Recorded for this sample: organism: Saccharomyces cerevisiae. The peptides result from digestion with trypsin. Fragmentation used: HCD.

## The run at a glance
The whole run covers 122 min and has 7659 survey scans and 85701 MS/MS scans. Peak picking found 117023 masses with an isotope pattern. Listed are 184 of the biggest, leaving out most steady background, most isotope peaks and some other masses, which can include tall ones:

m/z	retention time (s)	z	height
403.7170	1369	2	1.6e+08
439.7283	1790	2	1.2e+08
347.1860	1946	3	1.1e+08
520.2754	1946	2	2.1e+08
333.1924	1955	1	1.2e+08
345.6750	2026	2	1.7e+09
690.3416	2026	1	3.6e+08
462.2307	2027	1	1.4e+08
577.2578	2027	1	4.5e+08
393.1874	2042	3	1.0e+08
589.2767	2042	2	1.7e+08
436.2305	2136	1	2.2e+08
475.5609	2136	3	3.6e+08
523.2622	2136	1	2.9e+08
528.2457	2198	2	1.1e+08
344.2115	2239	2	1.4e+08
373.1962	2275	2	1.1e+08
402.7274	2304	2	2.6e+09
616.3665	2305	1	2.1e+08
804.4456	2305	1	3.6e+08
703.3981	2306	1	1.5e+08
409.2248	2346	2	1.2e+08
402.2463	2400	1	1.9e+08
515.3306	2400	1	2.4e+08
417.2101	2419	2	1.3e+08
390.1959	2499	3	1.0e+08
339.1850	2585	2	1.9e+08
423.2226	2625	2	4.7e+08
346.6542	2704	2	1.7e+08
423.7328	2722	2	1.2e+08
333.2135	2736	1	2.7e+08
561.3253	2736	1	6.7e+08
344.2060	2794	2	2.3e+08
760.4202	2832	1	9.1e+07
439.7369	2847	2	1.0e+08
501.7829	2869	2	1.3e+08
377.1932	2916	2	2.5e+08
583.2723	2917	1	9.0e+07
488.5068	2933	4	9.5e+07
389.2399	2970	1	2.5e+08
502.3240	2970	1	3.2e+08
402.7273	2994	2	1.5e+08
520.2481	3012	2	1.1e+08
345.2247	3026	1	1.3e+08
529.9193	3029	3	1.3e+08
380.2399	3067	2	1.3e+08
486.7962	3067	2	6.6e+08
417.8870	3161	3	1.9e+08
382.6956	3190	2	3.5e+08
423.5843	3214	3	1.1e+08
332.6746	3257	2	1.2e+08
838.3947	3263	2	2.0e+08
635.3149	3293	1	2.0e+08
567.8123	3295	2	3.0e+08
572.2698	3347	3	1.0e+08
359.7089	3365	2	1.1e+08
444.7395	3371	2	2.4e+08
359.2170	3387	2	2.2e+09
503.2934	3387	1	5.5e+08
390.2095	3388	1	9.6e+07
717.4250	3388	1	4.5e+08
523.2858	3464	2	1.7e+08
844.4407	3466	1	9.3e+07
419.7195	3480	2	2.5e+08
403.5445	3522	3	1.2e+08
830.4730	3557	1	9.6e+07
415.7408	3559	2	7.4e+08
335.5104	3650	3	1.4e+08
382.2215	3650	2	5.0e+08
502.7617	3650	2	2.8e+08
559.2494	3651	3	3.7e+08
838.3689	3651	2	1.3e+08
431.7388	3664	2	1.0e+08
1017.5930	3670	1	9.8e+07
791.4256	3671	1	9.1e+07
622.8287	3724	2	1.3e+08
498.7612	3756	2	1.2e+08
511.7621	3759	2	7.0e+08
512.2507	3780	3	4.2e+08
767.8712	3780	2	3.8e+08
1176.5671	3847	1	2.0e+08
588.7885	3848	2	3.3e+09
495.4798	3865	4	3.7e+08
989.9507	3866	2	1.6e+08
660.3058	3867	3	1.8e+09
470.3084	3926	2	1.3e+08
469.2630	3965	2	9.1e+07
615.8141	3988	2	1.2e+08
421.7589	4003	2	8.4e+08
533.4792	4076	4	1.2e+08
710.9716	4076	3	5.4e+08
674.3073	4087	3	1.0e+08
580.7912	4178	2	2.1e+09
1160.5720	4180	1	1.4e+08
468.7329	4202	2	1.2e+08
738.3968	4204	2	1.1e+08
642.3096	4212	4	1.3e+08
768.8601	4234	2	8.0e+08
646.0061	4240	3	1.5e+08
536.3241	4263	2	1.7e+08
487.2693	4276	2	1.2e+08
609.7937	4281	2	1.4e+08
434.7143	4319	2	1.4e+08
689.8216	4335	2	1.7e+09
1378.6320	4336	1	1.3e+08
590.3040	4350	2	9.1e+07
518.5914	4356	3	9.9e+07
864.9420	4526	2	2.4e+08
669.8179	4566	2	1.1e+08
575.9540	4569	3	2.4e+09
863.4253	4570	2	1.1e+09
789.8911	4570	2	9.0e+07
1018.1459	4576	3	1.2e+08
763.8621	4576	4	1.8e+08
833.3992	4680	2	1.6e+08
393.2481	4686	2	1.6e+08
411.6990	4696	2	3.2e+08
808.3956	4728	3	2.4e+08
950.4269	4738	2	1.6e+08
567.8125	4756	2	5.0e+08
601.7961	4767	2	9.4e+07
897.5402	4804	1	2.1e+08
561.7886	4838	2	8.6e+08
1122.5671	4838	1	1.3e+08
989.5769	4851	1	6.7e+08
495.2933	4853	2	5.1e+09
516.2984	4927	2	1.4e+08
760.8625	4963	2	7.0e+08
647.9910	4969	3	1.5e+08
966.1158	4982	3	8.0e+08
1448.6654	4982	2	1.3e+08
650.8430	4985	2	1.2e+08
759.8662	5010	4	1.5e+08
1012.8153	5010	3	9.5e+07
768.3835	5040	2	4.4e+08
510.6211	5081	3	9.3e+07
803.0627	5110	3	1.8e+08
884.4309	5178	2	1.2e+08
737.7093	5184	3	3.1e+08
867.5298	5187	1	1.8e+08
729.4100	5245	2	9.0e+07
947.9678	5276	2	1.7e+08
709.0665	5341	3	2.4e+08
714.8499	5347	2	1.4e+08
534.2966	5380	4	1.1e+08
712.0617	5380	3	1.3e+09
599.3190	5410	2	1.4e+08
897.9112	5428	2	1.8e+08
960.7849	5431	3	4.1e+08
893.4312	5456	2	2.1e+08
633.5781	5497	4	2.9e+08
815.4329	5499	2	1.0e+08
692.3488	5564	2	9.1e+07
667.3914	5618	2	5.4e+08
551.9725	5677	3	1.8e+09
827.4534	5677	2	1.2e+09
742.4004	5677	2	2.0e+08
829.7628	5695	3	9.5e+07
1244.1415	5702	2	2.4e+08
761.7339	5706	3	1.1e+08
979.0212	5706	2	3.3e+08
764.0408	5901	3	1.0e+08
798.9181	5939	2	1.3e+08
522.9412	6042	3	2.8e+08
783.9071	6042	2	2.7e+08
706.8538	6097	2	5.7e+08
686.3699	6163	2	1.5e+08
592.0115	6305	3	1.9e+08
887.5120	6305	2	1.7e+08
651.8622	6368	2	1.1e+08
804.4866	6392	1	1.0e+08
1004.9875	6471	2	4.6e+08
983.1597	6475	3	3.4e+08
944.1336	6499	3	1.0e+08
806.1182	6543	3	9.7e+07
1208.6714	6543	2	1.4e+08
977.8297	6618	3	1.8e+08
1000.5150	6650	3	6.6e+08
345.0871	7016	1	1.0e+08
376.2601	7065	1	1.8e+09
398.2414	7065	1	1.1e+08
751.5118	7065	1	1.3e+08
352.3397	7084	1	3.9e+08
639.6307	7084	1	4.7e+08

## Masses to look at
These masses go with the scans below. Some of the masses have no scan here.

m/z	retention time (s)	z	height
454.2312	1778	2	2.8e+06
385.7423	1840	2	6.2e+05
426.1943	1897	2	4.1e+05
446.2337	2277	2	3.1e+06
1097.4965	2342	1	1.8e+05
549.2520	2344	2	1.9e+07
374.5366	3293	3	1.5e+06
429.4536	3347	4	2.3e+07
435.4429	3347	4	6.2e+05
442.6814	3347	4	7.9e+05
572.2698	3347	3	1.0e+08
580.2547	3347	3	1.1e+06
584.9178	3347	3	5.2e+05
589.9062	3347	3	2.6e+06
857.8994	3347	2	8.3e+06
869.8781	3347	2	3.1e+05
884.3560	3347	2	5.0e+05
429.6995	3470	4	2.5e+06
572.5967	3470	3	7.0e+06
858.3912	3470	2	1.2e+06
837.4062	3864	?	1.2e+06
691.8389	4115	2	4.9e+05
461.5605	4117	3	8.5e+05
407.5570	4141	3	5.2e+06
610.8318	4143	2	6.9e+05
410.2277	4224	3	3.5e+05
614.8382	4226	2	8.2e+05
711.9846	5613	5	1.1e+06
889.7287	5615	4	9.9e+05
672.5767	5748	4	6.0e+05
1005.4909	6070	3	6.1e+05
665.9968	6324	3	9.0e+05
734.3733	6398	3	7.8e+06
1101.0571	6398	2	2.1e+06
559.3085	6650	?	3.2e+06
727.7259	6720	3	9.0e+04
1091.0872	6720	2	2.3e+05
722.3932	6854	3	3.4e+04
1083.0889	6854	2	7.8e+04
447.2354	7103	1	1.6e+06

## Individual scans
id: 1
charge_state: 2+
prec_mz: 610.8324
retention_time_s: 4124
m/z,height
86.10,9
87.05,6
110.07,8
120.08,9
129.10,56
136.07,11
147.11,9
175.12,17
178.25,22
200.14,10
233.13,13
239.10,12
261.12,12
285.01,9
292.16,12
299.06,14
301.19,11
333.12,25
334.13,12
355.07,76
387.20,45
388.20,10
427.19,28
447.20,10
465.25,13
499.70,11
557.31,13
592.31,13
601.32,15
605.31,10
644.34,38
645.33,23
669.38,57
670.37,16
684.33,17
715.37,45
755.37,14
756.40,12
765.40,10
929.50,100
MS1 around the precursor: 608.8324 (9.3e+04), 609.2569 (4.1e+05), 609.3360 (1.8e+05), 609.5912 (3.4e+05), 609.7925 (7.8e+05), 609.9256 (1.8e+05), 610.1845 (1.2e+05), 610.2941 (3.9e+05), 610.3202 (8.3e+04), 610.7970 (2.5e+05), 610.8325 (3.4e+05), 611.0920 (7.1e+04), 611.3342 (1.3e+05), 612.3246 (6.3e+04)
Fragment ions:
175.12: y1 +R
669.38: y5
929.50: y7 +PY
465.25: y7²⁺
292.16: b2 +KY
86.10: imm(L/I)
110.07: imm(H)
120.08: imm(F)
136.07: imm(Y)
Sequence: KYPYPFIHR - probable

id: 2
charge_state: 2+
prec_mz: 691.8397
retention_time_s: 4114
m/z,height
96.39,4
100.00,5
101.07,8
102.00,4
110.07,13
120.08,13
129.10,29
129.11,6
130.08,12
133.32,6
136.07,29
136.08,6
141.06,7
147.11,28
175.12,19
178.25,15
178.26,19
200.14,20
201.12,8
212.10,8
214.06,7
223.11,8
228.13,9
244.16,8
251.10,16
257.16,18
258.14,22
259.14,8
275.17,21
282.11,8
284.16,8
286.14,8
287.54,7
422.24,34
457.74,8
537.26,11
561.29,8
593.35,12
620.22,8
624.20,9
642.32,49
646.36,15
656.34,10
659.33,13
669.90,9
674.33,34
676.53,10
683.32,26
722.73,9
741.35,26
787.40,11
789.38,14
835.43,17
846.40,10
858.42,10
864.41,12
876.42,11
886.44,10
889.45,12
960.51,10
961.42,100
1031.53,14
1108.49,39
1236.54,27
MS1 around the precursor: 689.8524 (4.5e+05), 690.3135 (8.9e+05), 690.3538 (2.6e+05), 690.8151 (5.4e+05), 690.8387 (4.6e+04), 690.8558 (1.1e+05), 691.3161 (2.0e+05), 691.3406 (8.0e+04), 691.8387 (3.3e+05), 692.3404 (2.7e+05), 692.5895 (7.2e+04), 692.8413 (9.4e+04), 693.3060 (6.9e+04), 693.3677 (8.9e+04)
Fragment ions:
147.11: y1 +K
275.17: y2 +Q
422.24: y3 +F
537.26: y4 +N[Deamidated]
741.35: y6 +FG
642.32: b5
789.38: b6 +F
846.40: b7 +G
961.42: b8 +N[Deamidated]
1108.49: b9 +F
1236.54: b10 +Q
129.10: y1-H2O
130.08: y1-NH3
257.16: y2-H2O
258.14: y2-NH3
683.32: precursor-NH3²⁺
101.07: imm(Q)
120.08: imm(F)
Sequence: IREQDFGN[Deamidated]FQK - confident

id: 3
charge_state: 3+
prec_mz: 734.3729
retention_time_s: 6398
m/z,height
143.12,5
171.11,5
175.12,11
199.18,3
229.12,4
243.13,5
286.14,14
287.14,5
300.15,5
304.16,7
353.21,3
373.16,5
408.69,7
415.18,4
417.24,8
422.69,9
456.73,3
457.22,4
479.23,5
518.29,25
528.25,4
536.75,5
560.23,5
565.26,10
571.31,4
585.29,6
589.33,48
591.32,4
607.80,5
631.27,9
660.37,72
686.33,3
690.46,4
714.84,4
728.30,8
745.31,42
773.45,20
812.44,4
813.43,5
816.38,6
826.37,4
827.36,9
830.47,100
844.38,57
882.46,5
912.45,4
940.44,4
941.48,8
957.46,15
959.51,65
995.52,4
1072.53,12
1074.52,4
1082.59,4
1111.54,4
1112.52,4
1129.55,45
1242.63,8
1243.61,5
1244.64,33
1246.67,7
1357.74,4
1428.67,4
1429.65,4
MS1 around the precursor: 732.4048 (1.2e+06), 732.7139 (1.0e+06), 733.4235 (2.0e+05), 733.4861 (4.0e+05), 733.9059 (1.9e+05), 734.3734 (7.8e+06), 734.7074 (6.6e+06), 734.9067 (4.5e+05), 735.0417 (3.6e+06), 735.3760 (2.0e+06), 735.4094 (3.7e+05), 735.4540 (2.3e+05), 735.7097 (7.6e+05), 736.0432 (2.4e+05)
Fragment ions:
175.12: y1 +R
304.16: y2 +E
417.24: y3 +I
518.29: y4 +T
589.33: y5 +A
660.37: y6 +A
773.45: y7 +L
830.47: y8 +G
959.51: y9 +E
1244.64: y12 +DGL
1357.74: y13 +I
560.23: b6
631.27: b7 +A
745.31: b8 +N
373.16: b8²⁺
844.38: b9 +V
422.69: b9²⁺
957.46: b10 +I
479.23: b10²⁺
536.75: b11²⁺ +D
565.26: b12²⁺ +G
686.33: b14²⁺ +LE
1428.67: b15 +G
714.84: b15²⁺
287.14: y2-NH3
813.43: y8-NH3
812.44: y16-H2O²⁺
728.30: b8-NH3
826.37: b9-H2O
827.36: b9-NH3
940.44: b10-NH3
816.38: a9
143.12: internal GL-CO
171.11: internal GL
229.12: internal ID
243.13: internal LE
286.14: internal IDG
300.15: internal GLE
415.18: internal DGLE
Sequence: SGDKGDANVIDGLEGLAATIER - confident

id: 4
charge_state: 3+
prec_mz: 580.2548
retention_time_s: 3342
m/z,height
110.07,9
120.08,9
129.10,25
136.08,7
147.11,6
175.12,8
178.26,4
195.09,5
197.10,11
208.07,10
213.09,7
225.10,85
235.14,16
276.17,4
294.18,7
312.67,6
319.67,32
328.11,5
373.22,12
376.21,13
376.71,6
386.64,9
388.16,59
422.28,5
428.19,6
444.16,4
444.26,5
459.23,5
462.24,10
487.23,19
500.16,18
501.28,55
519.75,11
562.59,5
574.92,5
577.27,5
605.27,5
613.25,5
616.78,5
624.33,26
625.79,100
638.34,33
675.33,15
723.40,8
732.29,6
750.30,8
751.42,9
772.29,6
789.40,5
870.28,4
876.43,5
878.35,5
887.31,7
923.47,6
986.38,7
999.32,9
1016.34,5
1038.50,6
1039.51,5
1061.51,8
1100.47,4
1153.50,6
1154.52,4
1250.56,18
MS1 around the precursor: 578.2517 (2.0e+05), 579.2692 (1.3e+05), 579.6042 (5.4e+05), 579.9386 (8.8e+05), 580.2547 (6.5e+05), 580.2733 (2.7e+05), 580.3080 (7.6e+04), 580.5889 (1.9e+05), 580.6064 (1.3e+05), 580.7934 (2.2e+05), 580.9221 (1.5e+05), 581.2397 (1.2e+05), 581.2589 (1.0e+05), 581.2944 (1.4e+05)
Fragment ions:
147.11: y1 +K
294.18: y2 +F
422.28: y3 +K
624.33: y5 +SD
312.67: y5²⁺
723.40: y6 +V
732.29: y12²⁺
276.17: b2 +FK
772.29: b6
386.64: b6²⁺
887.31: b7 +D
444.16: b7²⁺
1016.34: b8 +E
129.10: y1-H2O
870.28: b7-NH3
999.32: b8-NH3
500.16: b8-NH3²⁺
120.08: imm(F)
Sequence: FKNEDNDEVSDKFK + an aluminium ion in place of three protons (+23.958 Da) (site open) - probable

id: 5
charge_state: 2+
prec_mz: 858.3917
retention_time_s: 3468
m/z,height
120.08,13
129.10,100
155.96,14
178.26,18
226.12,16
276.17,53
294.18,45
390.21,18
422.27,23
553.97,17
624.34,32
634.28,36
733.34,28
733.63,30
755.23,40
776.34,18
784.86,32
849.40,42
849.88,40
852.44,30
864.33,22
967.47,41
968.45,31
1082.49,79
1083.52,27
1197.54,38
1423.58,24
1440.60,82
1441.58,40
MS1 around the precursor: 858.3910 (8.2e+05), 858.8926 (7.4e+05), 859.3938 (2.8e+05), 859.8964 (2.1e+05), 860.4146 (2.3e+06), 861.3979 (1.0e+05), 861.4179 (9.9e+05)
Relative to scan 4, the neutral mass is about 22.97 Da lighter. Recurring here: that scan's b2, y2, y3 and y5. Moved by the same mass: that scan's b7 to 864.33.
Fragment ions:
294.18: y2 +FK
422.27: y3 +K
624.34: y5 +SD
852.44: y7 +EV
967.47: y8 +D
1082.49: y9 +N[Deamidated]
1197.54: y10 +D
1440.60: y12 +NE
784.86: y13²⁺ +K
276.17: b2 +FK
390.21: b3 +N
634.28: b5 +ED
864.33: b7 +N[Deamidated]D
129.10: y1-H2O
1423.58: y12-NH3
776.34: b13-H2O²⁺
849.40: precursor-H2O²⁺
849.88: precursor-NH3²⁺
120.08: imm(F)
Sequence: FKNEDN[Deamidated]DEVSDKFK - confident

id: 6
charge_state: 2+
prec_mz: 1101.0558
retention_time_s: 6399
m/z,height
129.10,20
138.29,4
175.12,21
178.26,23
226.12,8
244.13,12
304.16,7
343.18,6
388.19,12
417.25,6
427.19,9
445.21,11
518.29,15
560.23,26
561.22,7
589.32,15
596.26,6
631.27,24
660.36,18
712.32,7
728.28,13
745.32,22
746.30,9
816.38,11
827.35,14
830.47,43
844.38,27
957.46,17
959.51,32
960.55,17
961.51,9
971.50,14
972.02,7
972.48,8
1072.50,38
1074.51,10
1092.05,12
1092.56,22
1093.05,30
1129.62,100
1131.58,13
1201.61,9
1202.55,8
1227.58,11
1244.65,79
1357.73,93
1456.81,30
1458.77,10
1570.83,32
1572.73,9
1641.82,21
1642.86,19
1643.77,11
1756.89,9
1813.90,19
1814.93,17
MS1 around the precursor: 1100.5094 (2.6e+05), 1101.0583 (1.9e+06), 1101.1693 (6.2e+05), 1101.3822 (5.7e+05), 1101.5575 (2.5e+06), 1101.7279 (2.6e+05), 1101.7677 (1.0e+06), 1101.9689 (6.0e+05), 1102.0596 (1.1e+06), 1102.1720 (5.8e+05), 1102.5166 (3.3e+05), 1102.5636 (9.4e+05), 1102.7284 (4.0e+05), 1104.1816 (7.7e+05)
Same neutral mass as scan 3, in a different charge state and at about the same time. Shared peaks include that scan's y3, y4, y5, y6, y8, y9, y12 and y13.
Fragment ions:
175.12: y1 +R
304.16: y2 +E
417.25: y3 +I
518.29: y4 +T
589.32: y5 +A
660.36: y6 +A
830.47: y8 +GL
959.51: y9 +E
1129.62: y11 +GL
1244.65: y12 +D
1357.73: y13 +I
1456.81: y14 +V
1570.83: y15 +N
1756.89: y17 +DA
1813.90: y18 +G
971.50: y19²⁺ +K
445.21: b5
560.23: b6 +D
631.27: b7 +A
745.32: b8 +N
844.38: b9 +V
957.46: b10 +I
1072.50: b11 +D
427.19: b5-H2O
728.28: b8-NH3
827.35: b9-NH3
816.38: a9
1092.05: precursor-H2O²⁺
1092.56: precursor-NH3²⁺
244.13: internal DK
Sequence: SGDKGDANVIDGLEGLAATIER - confident

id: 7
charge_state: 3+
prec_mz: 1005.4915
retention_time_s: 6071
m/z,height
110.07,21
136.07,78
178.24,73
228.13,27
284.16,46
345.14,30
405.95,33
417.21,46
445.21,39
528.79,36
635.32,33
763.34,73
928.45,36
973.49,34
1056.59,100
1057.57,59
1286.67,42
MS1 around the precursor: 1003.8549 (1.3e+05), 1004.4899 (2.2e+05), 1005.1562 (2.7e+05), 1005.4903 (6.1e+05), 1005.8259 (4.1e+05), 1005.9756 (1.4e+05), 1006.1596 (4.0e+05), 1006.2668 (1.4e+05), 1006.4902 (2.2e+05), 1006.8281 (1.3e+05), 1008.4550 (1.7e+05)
Fragment ions: no assignments
Sequence: not identified

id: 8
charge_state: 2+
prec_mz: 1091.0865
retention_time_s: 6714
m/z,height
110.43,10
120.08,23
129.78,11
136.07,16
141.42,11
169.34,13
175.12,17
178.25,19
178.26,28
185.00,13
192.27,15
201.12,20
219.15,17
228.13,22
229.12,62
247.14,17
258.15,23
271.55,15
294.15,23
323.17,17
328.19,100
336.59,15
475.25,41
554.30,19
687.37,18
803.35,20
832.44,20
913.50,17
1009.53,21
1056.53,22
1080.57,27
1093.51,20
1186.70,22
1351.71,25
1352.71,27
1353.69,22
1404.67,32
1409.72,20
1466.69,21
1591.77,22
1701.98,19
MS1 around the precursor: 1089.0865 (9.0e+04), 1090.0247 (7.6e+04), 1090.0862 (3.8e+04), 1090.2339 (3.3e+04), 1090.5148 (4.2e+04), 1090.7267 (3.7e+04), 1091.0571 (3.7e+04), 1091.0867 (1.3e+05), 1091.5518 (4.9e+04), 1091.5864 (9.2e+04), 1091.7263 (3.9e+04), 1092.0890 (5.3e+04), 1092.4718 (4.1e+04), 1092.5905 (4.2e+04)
Fragment ions:
294.15: y2 +M[Oxidation]K
554.30: y4 +FL
1009.53: y9
1080.57: y10 +A
1351.71: y13 +TGL
229.12: b2 +DI
328.19: b3 +V
475.25: b4 +F
201.12: a2
120.08: imm(F)
1352.71: y13 iso1
Sequence: DIVFVQQTGLALAAAEFLM[Oxidation]K - probable

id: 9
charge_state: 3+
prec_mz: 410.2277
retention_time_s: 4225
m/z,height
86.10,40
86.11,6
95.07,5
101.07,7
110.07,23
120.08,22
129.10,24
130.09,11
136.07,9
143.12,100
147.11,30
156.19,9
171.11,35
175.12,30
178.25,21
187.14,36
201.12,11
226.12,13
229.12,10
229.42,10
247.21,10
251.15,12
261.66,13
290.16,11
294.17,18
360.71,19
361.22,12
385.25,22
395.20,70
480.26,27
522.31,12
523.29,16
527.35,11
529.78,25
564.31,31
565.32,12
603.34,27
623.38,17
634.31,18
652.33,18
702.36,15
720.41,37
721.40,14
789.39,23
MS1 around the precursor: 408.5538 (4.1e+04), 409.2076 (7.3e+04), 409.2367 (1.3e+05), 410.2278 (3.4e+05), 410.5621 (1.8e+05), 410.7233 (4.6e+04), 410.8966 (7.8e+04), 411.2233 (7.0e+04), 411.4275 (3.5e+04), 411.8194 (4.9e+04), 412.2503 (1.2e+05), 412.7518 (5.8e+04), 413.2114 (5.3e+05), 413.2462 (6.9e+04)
Fragment ions:
147.11: y1 +K
523.29: y4 +TQF
652.33: y5 +E
789.39: y6 +H
395.20: y6²⁺
480.26: y8²⁺ +GL
529.78: y9²⁺ +V
171.11: b2 +GL
129.10: y1-H2O
130.09: y1-NH3
634.31: y5-H2O
143.12: a2
251.15: internal LH
86.10: imm(L/I)
101.07: imm(Q)
110.07: imm(H)
120.08: imm(F)
Sequence: GLVGLHETQFK - confident

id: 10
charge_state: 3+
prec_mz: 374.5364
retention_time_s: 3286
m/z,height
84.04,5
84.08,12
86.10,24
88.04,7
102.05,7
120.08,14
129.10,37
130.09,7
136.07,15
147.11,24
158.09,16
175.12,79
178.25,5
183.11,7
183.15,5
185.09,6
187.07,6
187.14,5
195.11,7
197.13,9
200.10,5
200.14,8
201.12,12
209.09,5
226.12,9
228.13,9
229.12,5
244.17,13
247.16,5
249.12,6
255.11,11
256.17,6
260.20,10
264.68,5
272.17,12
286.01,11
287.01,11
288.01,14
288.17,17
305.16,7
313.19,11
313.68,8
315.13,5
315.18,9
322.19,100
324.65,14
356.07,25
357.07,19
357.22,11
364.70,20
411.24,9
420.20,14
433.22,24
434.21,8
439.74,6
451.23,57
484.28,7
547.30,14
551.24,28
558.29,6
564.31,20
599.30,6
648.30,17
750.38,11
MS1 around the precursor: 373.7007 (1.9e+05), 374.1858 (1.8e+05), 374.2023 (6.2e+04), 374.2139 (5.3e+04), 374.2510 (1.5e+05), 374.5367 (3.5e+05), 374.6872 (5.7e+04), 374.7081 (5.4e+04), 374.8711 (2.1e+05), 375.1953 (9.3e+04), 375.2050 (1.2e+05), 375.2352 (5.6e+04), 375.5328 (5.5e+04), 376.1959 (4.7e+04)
Fragment ions:
175.12: y1 +R
322.19: y2 +F
451.23: y3 +E
226.12: y3²⁺
564.31: y4 +L
750.38: y6 +GE
439.74: y7²⁺ +K
558.29: b5
158.09: y1-NH3
305.16: y2-NH3
433.22: y3-H2O
88.04: a1
187.07: internal GE
84.04: imm(E-H2O)
84.08: imm(K-NH3)
86.10: imm(L/I)
102.05: imm(E)
120.08: imm(F)
Sequence: DKKGELEFR - confident

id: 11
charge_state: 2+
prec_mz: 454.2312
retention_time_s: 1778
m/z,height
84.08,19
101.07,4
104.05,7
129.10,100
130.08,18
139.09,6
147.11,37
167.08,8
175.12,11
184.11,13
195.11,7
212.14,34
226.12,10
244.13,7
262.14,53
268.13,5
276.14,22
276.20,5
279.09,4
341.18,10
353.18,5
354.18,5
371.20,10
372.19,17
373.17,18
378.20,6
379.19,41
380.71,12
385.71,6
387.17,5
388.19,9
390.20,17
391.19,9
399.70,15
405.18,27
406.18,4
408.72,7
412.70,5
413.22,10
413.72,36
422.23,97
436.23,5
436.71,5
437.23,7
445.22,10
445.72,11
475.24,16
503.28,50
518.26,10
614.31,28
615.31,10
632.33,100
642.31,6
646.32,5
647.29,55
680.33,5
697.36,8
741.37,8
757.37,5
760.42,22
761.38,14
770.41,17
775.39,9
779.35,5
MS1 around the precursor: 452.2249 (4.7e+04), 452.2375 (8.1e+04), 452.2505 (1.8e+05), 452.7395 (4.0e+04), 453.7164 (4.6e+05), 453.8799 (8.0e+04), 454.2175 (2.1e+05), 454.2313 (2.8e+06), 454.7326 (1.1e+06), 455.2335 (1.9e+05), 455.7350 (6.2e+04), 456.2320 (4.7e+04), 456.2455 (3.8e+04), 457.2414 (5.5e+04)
Fragment ions:
147.11: y1 +K
262.14: y2 +D
390.20: y3 +Q
503.28: y4 +L
632.33: y5 +E
760.42: y6 +K
380.71: y6²⁺
276.14: b2 +M[Oxidation]K
405.18: b3 +E
518.26: b4 +L
646.32: b5 +Q
129.10: y1-H2O
130.08: y1-NH3
244.13: y2-H2O
372.19: y3-H2O
373.17: y3-NH3
614.31: y5-H2O
615.31: y5-NH3
212.14: b2-CH4SO
341.18: b3-CH4SO
387.17: b3-H2O
422.23: precursor-CH4SO²⁺
445.22: precursor-H2O²⁺
445.72: precursor-NH3²⁺
84.08: imm(K-NH3)
101.07: imm(Q)
104.05: imm(M)
Sequence: M[Oxidation]KELQDK - confident

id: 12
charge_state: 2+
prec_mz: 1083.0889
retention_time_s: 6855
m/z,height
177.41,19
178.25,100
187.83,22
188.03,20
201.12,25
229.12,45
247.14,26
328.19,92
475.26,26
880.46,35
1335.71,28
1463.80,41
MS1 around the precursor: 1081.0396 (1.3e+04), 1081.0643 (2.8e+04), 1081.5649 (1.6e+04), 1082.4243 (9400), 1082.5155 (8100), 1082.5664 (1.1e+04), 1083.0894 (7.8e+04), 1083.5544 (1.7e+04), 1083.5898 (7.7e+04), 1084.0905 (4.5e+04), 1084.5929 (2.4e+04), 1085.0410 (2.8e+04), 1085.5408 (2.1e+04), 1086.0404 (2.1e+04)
Compared with scan 8, the neutral mass is about 16.00 Da lighter. The peaks in common include that scan's b2, b3 and b4. Moved by the same mass: that scan's y13 to 1335.71.
Fragment ions:
880.46: y8
1335.71: y13
1463.80: y14 +Q
229.12: b2 +DI
328.19: b3 +V
475.26: b4 +F
201.12: a2
247.14: internal VF
Sequence: DIVFVQQTGLALAAAEFLMK - probable

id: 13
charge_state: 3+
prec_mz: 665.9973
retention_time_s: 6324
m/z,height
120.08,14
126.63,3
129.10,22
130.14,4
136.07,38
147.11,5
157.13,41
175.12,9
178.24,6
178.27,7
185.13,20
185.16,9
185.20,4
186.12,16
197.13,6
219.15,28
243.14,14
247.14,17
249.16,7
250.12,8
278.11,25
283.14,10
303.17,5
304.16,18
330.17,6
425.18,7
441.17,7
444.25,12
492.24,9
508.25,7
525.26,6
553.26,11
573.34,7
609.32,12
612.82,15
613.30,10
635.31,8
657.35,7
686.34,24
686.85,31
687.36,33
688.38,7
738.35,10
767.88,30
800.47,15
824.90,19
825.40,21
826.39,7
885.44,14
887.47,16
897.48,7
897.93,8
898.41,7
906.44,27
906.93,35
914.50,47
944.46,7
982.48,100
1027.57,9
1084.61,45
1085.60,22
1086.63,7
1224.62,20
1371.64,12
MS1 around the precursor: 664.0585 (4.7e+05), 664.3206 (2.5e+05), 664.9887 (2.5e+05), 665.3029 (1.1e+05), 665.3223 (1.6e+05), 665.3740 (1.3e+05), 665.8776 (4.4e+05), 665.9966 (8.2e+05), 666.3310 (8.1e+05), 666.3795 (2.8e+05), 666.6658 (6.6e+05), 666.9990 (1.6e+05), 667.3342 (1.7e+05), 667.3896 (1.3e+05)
Fragment ions:
175.12: y1 +R
609.32: y4 +TWF
738.35: y5 +E
885.44: y6 +F
982.48: y7 +P
1224.62: y10 +GGK
612.82: y10²⁺
686.34: y11²⁺ +F
767.88: y12²⁺ +Y
824.90: y13²⁺ +N
906.44: y14²⁺ +Y
185.13: b2 +AL
157.13: a2
243.14: internal GGK
425.18: internal NYF
120.08: imm(F)
136.07: imm(Y)
686.85: y11²⁺ iso1
825.40: y13²⁺ iso1
906.93: y14²⁺ iso1
Sequence: ALYNYFGGKPFETWFR - confident

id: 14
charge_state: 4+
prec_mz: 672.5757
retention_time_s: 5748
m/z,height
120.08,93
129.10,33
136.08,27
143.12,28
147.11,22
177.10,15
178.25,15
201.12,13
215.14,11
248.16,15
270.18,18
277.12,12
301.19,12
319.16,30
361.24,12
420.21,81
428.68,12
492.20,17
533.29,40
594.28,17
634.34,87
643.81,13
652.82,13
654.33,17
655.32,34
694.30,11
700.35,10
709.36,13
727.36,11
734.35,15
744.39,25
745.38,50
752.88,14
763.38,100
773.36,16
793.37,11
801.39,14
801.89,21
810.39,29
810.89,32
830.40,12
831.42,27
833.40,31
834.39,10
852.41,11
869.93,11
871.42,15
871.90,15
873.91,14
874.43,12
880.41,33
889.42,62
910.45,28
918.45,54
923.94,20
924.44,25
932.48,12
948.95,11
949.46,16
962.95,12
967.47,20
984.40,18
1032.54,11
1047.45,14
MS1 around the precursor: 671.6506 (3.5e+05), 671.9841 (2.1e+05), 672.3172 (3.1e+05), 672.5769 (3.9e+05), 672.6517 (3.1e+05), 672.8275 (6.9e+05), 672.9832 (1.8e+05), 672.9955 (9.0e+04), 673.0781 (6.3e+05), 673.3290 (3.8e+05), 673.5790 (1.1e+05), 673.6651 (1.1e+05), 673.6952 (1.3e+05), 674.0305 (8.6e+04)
Fragment ions:
147.11: y1 +K
319.16: y3 +GD
420.21: y4 +T
533.29: y5 +L
634.34: y6 +T
763.38: y7 +E
910.45: y8 +F
967.47: y9 +G
694.30: b6
793.37: b7 +V
652.82: b11²⁺
709.36: b12²⁺ +L
752.88: b13²⁺ +S
810.39: b14²⁺ +D
889.42: b16²⁺ +TG
962.95: b17²⁺ +F
129.10: y1-H2O
745.38: y7-H2O
949.46: y9-H2O
594.28: b10-H2O²⁺
643.81: b11-H2O²⁺
880.41: b16-H2O²⁺
201.12: internal LS
215.14: internal TL
277.12: internal FE
120.08: imm(F)
136.08: imm(Y)
810.89: b14²⁺ iso1
Sequence: EGKDTYVQFHVLSDTGFETLTGDK - confident

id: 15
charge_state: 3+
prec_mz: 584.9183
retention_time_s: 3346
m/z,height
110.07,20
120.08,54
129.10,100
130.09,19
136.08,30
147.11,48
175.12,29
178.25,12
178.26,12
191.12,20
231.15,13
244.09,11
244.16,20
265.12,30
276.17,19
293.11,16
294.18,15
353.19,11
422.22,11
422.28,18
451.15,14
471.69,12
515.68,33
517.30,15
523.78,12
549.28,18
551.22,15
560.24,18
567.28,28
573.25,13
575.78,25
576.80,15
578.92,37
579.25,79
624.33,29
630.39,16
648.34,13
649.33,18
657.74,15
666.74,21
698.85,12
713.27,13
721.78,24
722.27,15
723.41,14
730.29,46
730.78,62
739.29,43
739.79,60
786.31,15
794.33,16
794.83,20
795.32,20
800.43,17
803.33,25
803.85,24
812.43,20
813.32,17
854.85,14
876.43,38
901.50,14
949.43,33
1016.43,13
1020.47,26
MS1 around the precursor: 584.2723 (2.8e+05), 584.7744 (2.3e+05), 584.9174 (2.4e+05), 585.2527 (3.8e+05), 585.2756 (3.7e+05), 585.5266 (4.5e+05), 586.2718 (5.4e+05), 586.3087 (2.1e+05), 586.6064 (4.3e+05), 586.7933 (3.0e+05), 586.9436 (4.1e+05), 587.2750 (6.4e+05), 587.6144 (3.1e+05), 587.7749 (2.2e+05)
Compared with scan 4, this peptide measures about 13.99 Da heavier. Shared peaks include scan 4's b2, y1, y2, y3, y5 and y6. Shifted by that mass, divided by the ion's charge: that scan's b7²⁺ to 451.15, y12²⁺ to 739.29.
Fragment ions:
147.11: y1 +K
294.18: y2 +F
422.28: y3 +K
624.33: y5 +SD
723.41: y6 +V
560.24: y9²⁺ +ND[Cation:Ca]E
739.29: y12²⁺ +NED
803.33: y13²⁺ +K
276.17: b2 +FK
451.15: b7²⁺
515.68: b8²⁺ +E
730.29: b12²⁺
129.10: y1-H2O
130.09: y1-NH3
730.78: y12-NH3²⁺
794.33: y13-H2O²⁺
721.78: b12-NH3²⁺
794.83: b13-H2O²⁺
795.32: b13-NH3²⁺
578.92: precursor-H2O³⁺
579.25: precursor-NH3³⁺
244.09: internal NE
120.08: imm(F)
739.79: y12²⁺ iso1
Sequence: FKNEDNDEVSDKFK, carrying a calcium ion in place of two protons (+37.947 Da) at an undetermined site - probable

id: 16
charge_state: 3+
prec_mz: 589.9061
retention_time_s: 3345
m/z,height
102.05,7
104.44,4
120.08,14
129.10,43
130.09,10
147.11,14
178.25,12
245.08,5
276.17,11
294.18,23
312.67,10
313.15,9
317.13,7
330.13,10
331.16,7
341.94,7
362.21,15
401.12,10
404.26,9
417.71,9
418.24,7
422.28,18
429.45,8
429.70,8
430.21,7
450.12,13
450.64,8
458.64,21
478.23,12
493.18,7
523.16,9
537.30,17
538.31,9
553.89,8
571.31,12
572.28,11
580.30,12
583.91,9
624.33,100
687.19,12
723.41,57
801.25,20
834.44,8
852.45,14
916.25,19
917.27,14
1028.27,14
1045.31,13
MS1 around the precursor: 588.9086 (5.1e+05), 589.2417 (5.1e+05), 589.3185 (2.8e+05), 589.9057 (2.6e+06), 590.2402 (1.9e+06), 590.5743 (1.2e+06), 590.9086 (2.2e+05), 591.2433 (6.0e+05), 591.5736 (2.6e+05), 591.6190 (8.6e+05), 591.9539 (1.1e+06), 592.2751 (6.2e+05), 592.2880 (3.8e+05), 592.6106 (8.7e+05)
Relative to scan 15, this peptide measures about 14.96 Da heavier. The peaks in common include scan 15's b2, y1, y2, y3, y5 and y6. Shifted by that mass, divided by the ion's charge: scan 15's b7²⁺ to 458.64, b8²⁺ to 523.16.
Fragment ions:
147.11: y1 +K
294.18: y2 +F
422.28: y3 +K
537.30: y4 +D
624.33: y5 +S
312.67: y5²⁺
723.41: y6 +V
362.21: y6²⁺
852.45: y7 +E
276.17: b2 +FK
687.19: b5 +NE[Cation:Fe]D
801.25: b6 +N
401.12: b6²⁺
916.25: b7 +D
458.64: b7²⁺
1045.31: b8 +E
523.16: b8²⁺
129.10: y1-H2O
130.09: y1-NH3
834.44: y7-H2O
417.71: y7-H2O²⁺
450.12: b7-NH3²⁺
1028.27: b8-NH3
583.91: precursor-H2O³⁺
245.08: internal DE
478.23: internal SDKF
102.05: imm(E)
120.08: imm(F)
Sequence: FKNEDNDEVSDKFK and an iron(III) ion in place of three protons (+52.911 Da), position not fixed by the fragments - probable

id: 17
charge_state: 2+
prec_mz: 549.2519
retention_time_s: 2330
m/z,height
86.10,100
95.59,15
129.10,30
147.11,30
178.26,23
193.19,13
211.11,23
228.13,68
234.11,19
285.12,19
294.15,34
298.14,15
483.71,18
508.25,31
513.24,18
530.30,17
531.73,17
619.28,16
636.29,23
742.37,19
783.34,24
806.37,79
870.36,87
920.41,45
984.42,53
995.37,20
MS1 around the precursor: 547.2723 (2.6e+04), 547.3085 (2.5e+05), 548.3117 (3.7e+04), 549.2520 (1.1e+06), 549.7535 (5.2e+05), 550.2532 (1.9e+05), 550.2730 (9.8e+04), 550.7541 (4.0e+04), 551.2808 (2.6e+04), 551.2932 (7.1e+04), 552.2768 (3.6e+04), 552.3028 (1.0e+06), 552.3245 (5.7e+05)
Fragment ions:
147.11: y1 +K
294.15: y2 +M[Oxidation]
508.25: y4 +DV
636.29: y5 +Q
783.34: y6 +M[Oxidation]
870.36: y7 +S
984.42: y8 +N
228.13: b2 +IN
129.10: y1-H2O
619.28: y5-NH3
806.37: y7-CH4SO
920.41: y8-CH4SO
483.71: y8-H2O²⁺
211.11: b2-NH3
298.14: b3-NH3
86.10: imm(L/I)
Sequence: INSM[Oxidation]QDVM[Oxidation]K - confident

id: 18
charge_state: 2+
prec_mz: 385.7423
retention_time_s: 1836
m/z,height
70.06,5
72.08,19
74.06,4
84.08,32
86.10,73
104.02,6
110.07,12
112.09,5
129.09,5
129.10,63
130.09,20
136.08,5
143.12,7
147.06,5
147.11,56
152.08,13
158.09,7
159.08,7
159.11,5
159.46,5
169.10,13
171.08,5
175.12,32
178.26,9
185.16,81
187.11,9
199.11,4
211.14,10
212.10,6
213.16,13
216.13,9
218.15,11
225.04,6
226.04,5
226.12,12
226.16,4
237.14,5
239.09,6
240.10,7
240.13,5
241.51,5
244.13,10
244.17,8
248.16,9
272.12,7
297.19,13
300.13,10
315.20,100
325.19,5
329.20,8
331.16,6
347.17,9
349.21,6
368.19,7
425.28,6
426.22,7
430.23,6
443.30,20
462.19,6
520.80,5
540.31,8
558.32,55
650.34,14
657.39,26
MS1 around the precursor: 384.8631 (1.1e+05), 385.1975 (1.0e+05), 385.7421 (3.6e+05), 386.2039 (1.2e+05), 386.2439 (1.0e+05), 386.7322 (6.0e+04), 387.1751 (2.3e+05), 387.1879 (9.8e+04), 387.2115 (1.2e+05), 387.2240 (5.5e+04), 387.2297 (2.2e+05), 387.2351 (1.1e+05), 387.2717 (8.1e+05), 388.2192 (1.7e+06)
Fragment ions:
147.11: y1 +K
218.15: y2 +A
315.20: y3 +P
443.30: y4 +K
558.32: y5 +D
657.39: y6 +V
329.20: y6²⁺
213.16: b2 +LV
129.10: y1-H2O
130.09: y1-NH3
297.19: y3-H2O
540.31: y5-H2O
185.16: a2
169.10: internal PA
216.13: internal DK-CO
226.16: internal KP
244.13: internal DK
70.06: imm(P)
72.08: imm(V)
84.08: imm(K-NH3)
86.10: imm(L/I)
Sequence: LVDKPAK - confident

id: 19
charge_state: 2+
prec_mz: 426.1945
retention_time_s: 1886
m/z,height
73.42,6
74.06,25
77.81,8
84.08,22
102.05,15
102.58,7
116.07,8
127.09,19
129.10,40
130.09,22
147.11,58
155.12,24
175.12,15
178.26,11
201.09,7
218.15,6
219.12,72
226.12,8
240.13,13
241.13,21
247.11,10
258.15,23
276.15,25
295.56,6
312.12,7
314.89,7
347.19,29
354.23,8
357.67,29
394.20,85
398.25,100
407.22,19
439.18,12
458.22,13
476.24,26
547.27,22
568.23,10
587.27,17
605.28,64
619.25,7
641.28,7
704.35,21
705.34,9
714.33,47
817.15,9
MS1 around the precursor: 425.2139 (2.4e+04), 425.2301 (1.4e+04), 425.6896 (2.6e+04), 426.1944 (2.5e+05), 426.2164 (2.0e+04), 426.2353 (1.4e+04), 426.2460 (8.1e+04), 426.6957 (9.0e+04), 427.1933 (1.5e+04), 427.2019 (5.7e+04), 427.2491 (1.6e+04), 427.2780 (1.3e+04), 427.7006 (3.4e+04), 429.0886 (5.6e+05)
Fragment ions:
147.11: y1 +K
276.15: y2 +E
347.19: y3 +A
476.24: y4 +E
605.28: y5 +E
704.35: y6 +V
247.11: b2 +M[Oxidation]V
129.10: y1-H2O
130.09: y1-NH3
458.22: y4-H2O
587.27: y5-H2O
641.28: b6-CH4SO
219.12: a2
394.20: precursor-CH4SO²⁺
84.08: imm(K-NH3)
102.05: imm(E)
Sequence: M[Oxidation]VEEAEK - confident

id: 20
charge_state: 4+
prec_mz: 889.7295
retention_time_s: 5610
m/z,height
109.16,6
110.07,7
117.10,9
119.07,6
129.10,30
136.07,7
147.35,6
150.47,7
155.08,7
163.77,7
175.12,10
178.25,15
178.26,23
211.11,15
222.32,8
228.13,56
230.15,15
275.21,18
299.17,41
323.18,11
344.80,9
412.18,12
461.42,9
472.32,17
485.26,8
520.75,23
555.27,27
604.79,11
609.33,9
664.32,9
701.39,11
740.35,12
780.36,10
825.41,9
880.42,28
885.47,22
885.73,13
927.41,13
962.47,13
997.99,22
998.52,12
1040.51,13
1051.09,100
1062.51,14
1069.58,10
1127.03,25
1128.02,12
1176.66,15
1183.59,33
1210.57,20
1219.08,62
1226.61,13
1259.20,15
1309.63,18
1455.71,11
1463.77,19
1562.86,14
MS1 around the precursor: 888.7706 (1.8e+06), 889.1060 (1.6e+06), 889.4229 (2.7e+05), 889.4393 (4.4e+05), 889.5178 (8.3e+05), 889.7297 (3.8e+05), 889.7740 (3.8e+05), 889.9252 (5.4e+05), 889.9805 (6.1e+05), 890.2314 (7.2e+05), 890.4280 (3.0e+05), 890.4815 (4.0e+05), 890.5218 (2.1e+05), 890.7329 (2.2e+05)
Fragment ions:
175.12: y1 +R
1176.66: y10
1463.77: y13 +GTE
1562.86: y14 +V
1051.09: y20²⁺
927.41: b8
1040.51: b9 +L
520.75: b9²⁺
1226.61: b11 +SV
664.32: b12²⁺ +T
1455.71: b13 +K
555.27: b10-H2O²⁺
604.79: b11-H2O²⁺
1309.63: b12-H2O
885.47: precursor-NH3⁴⁺
110.07: imm(H)
136.07: imm(Y)
885.73: precursor-NH3⁴⁺ iso1
Sequence: AAAHEHYFLSVTKPGVTAIVGTEGNKDTFLILR - probable

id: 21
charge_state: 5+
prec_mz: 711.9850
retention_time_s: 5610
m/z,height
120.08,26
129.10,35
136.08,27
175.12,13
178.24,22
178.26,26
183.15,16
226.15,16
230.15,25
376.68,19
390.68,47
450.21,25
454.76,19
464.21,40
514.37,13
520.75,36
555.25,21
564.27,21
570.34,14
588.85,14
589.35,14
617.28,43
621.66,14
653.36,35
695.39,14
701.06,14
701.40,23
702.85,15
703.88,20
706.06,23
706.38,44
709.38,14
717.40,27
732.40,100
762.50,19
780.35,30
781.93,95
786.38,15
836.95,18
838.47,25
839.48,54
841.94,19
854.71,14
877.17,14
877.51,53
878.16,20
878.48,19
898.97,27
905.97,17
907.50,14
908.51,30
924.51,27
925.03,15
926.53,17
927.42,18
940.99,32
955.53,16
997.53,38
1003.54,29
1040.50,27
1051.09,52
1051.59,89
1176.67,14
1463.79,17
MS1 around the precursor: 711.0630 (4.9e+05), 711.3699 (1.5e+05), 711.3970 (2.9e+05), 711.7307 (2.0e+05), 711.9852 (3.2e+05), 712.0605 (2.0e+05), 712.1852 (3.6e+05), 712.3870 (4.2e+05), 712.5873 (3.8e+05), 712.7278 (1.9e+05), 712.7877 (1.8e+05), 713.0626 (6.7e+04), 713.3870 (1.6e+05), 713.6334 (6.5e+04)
The same neutral mass as scan 20, in a different charge state and at about the same time. The peaks in common include scan 20's b8, b9, b9²⁺, y1, y10, y13 and y20²⁺.
Fragment ions:
175.12: y1 +R
514.37: y4 +LIL
762.50: y6 +TF
877.51: y7 +D
1176.67: y10 +GNK
653.36: y11²⁺ +E
703.88: y12²⁺ +T
1463.79: y13 +G
732.40: y13²⁺
781.93: y14²⁺ +V
838.47: y15²⁺ +I
924.51: y17²⁺ +TA
1051.09: y20²⁺ +PGV
701.06: y20³⁺
839.48: y24³⁺
877.17: y25³⁺ +L
617.28: b6
780.35: b7 +Y
390.68: b7²⁺
927.42: b8 +F
464.21: b8²⁺
1040.50: b9 +L
520.75: b9²⁺
564.27: b10²⁺ +S
940.99: b18²⁺
997.53: b19²⁺ +I
555.25: b10-H2O²⁺
226.15: internal KP
230.15: internal TK
120.08: imm(F)
136.08: imm(Y)
701.40: y20³⁺ iso1
1051.59: y20²⁺ iso1
Sequence: AAAHEHYFLSVTKPGVTAIVGTEGNKDTFLILR - confident

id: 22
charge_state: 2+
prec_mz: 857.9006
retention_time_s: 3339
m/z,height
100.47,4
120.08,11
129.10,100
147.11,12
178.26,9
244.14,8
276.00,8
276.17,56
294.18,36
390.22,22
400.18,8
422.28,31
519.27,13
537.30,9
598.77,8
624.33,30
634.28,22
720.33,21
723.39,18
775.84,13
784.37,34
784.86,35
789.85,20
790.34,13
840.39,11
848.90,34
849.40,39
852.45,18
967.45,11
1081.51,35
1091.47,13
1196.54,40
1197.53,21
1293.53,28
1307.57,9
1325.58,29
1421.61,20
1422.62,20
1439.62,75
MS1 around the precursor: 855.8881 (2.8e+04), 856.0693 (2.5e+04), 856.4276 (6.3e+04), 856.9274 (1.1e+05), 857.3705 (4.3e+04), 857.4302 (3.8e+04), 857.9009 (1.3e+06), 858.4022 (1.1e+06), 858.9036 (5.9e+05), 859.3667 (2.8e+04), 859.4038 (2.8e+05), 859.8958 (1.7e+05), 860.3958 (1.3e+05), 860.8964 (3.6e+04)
Relative to scan 5, the neutral mass is about 0.98 Da lighter. Shared peaks include scan 5's b2, b3, b5, y2, y3, y5 and y7. Moved by the same mass, divided by the ion's charge: that scan's y9 to 1081.51, y10 to 1196.54, y12 to 1439.62, y13²⁺ to 784.37.
Fragment ions:
147.11: y1 +K
294.18: y2 +F
422.28: y3 +K
537.30: y4 +D
624.33: y5 +S
723.39: y6 +V
852.45: y7 +E
1081.51: y9 +ND
1196.54: y10 +D
598.77: y10²⁺
1325.58: y11 +E
1439.62: y12 +N
720.33: y12²⁺
784.37: y13²⁺ +K
276.17: b2 +FK
390.22: b3 +N
519.27: b4 +E
634.28: b5 +D
1091.47: b9
1293.53: b11 +SD
1421.61: b12 +K
784.86: b13²⁺ +F
129.10: y1-H2O
1307.57: y11-H2O
1422.62: y12-NH3
775.84: b13-H2O²⁺
848.90: precursor-H2O²⁺
849.40: precursor-NH3²⁺
120.08: imm(F)
Sequence: FKNEDNDEVSDKFK - confident

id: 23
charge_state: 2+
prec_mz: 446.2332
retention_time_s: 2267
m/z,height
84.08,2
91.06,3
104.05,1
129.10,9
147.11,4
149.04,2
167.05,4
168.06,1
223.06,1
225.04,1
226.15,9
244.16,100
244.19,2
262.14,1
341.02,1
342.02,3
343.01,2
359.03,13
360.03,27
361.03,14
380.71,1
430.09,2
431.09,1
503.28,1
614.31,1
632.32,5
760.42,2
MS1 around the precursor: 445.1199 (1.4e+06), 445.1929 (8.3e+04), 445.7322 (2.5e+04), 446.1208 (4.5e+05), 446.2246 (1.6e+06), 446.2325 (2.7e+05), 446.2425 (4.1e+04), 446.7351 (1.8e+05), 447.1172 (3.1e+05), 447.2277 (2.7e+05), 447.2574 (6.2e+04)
Against scan 11, the neutral mass is about 16.00 Da lighter. The peaks in common include scan 11's y1, y2, y4, y5, y6 and y6²⁺.
Fragment ions:
147.11: y1 +K
262.14: y2 +D
503.28: y4 +LQ
632.32: y5 +E
760.42: y6 +K
380.71: y6²⁺
129.10: y1-H2O
614.31: y5-H2O
84.08: imm(K-NH3)
104.05: imm(M)
Sequence: MKELQDK - probable

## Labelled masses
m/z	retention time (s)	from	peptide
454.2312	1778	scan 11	M[Oxidation]KELQDK
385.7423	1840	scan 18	LVDKPAK
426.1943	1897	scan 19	M[Oxidation]VEEAEK
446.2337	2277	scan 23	MKELQDK
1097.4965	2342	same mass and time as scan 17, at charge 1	INSM[Oxidation]QDVM[Oxidation]K
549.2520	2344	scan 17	INSM[Oxidation]QDVM[Oxidation]K
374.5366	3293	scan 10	DKKGELEFR
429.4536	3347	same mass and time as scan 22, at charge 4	FKNEDNDEVSDKFK
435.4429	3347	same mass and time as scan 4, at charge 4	FKNEDNDEVSDKFK with an aluminium ion in place of three protons (+23.958 Da) (unlocalised)
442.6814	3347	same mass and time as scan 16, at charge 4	FKNEDNDEVSDKFK plus an iron(III) ion in place of three protons (+52.911 Da), site not determined
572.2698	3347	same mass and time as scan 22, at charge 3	FKNEDNDEVSDKFK
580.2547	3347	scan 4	FKNEDNDEVSDKFK, carrying an aluminium ion in place of three protons (+23.958 Da) at an undetermined site
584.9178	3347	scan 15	FKNEDNDEVSDKFK, carrying a calcium ion in place of two protons (+37.947 Da) at an undetermined site
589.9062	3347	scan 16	FKNEDNDEVSDKFK plus an iron(III) ion in place of three protons (+52.911 Da), site not determined
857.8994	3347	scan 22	FKNEDNDEVSDKFK
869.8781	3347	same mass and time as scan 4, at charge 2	FKNEDNDEVSDKFK with an aluminium ion in place of three protons (+23.958 Da) (unlocalised)
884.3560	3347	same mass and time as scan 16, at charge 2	FKNEDNDEVSDKFK + an iron(III) ion in place of three protons (+52.911 Da) (site open)
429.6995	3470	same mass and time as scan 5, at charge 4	FKNEDN[Deamidated]DEVSDKFK
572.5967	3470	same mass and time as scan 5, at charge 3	FKNEDN[Deamidated]DEVSDKFK
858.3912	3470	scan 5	FKNEDN[Deamidated]DEVSDKFK
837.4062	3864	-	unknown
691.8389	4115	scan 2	IREQDFGN[Deamidated]FQK
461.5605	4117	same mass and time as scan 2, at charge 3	IREQDFGN[Deamidated]FQK
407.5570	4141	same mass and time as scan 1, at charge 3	KYPYPFIHR
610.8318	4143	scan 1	KYPYPFIHR
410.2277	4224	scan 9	GLVGLHETQFK
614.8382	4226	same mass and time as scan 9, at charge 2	GLVGLHETQFK
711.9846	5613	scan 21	AAAHEHYFLSVTKPGVTAIVGTEGNKDTFLILR
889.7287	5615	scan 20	AAAHEHYFLSVTKPGVTAIVGTEGNKDTFLILR
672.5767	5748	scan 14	EGKDTYVQFHVLSDTGFETLTGDK
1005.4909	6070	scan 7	unknown
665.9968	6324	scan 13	ALYNYFGGKPFETWFR
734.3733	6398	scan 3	SGDKGDANVIDGLEGLAATIER
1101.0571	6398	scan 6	SGDKGDANVIDGLEGLAATIER
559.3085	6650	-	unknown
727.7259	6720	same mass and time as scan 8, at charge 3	DIVFVQQTGLALAAAEFLM[Oxidation]K
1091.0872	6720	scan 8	DIVFVQQTGLALAAAEFLM[Oxidation]K
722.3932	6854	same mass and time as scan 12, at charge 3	DIVFVQQTGLALAAAEFLMK
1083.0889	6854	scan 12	DIVFVQQTGLALAAAEFLMK
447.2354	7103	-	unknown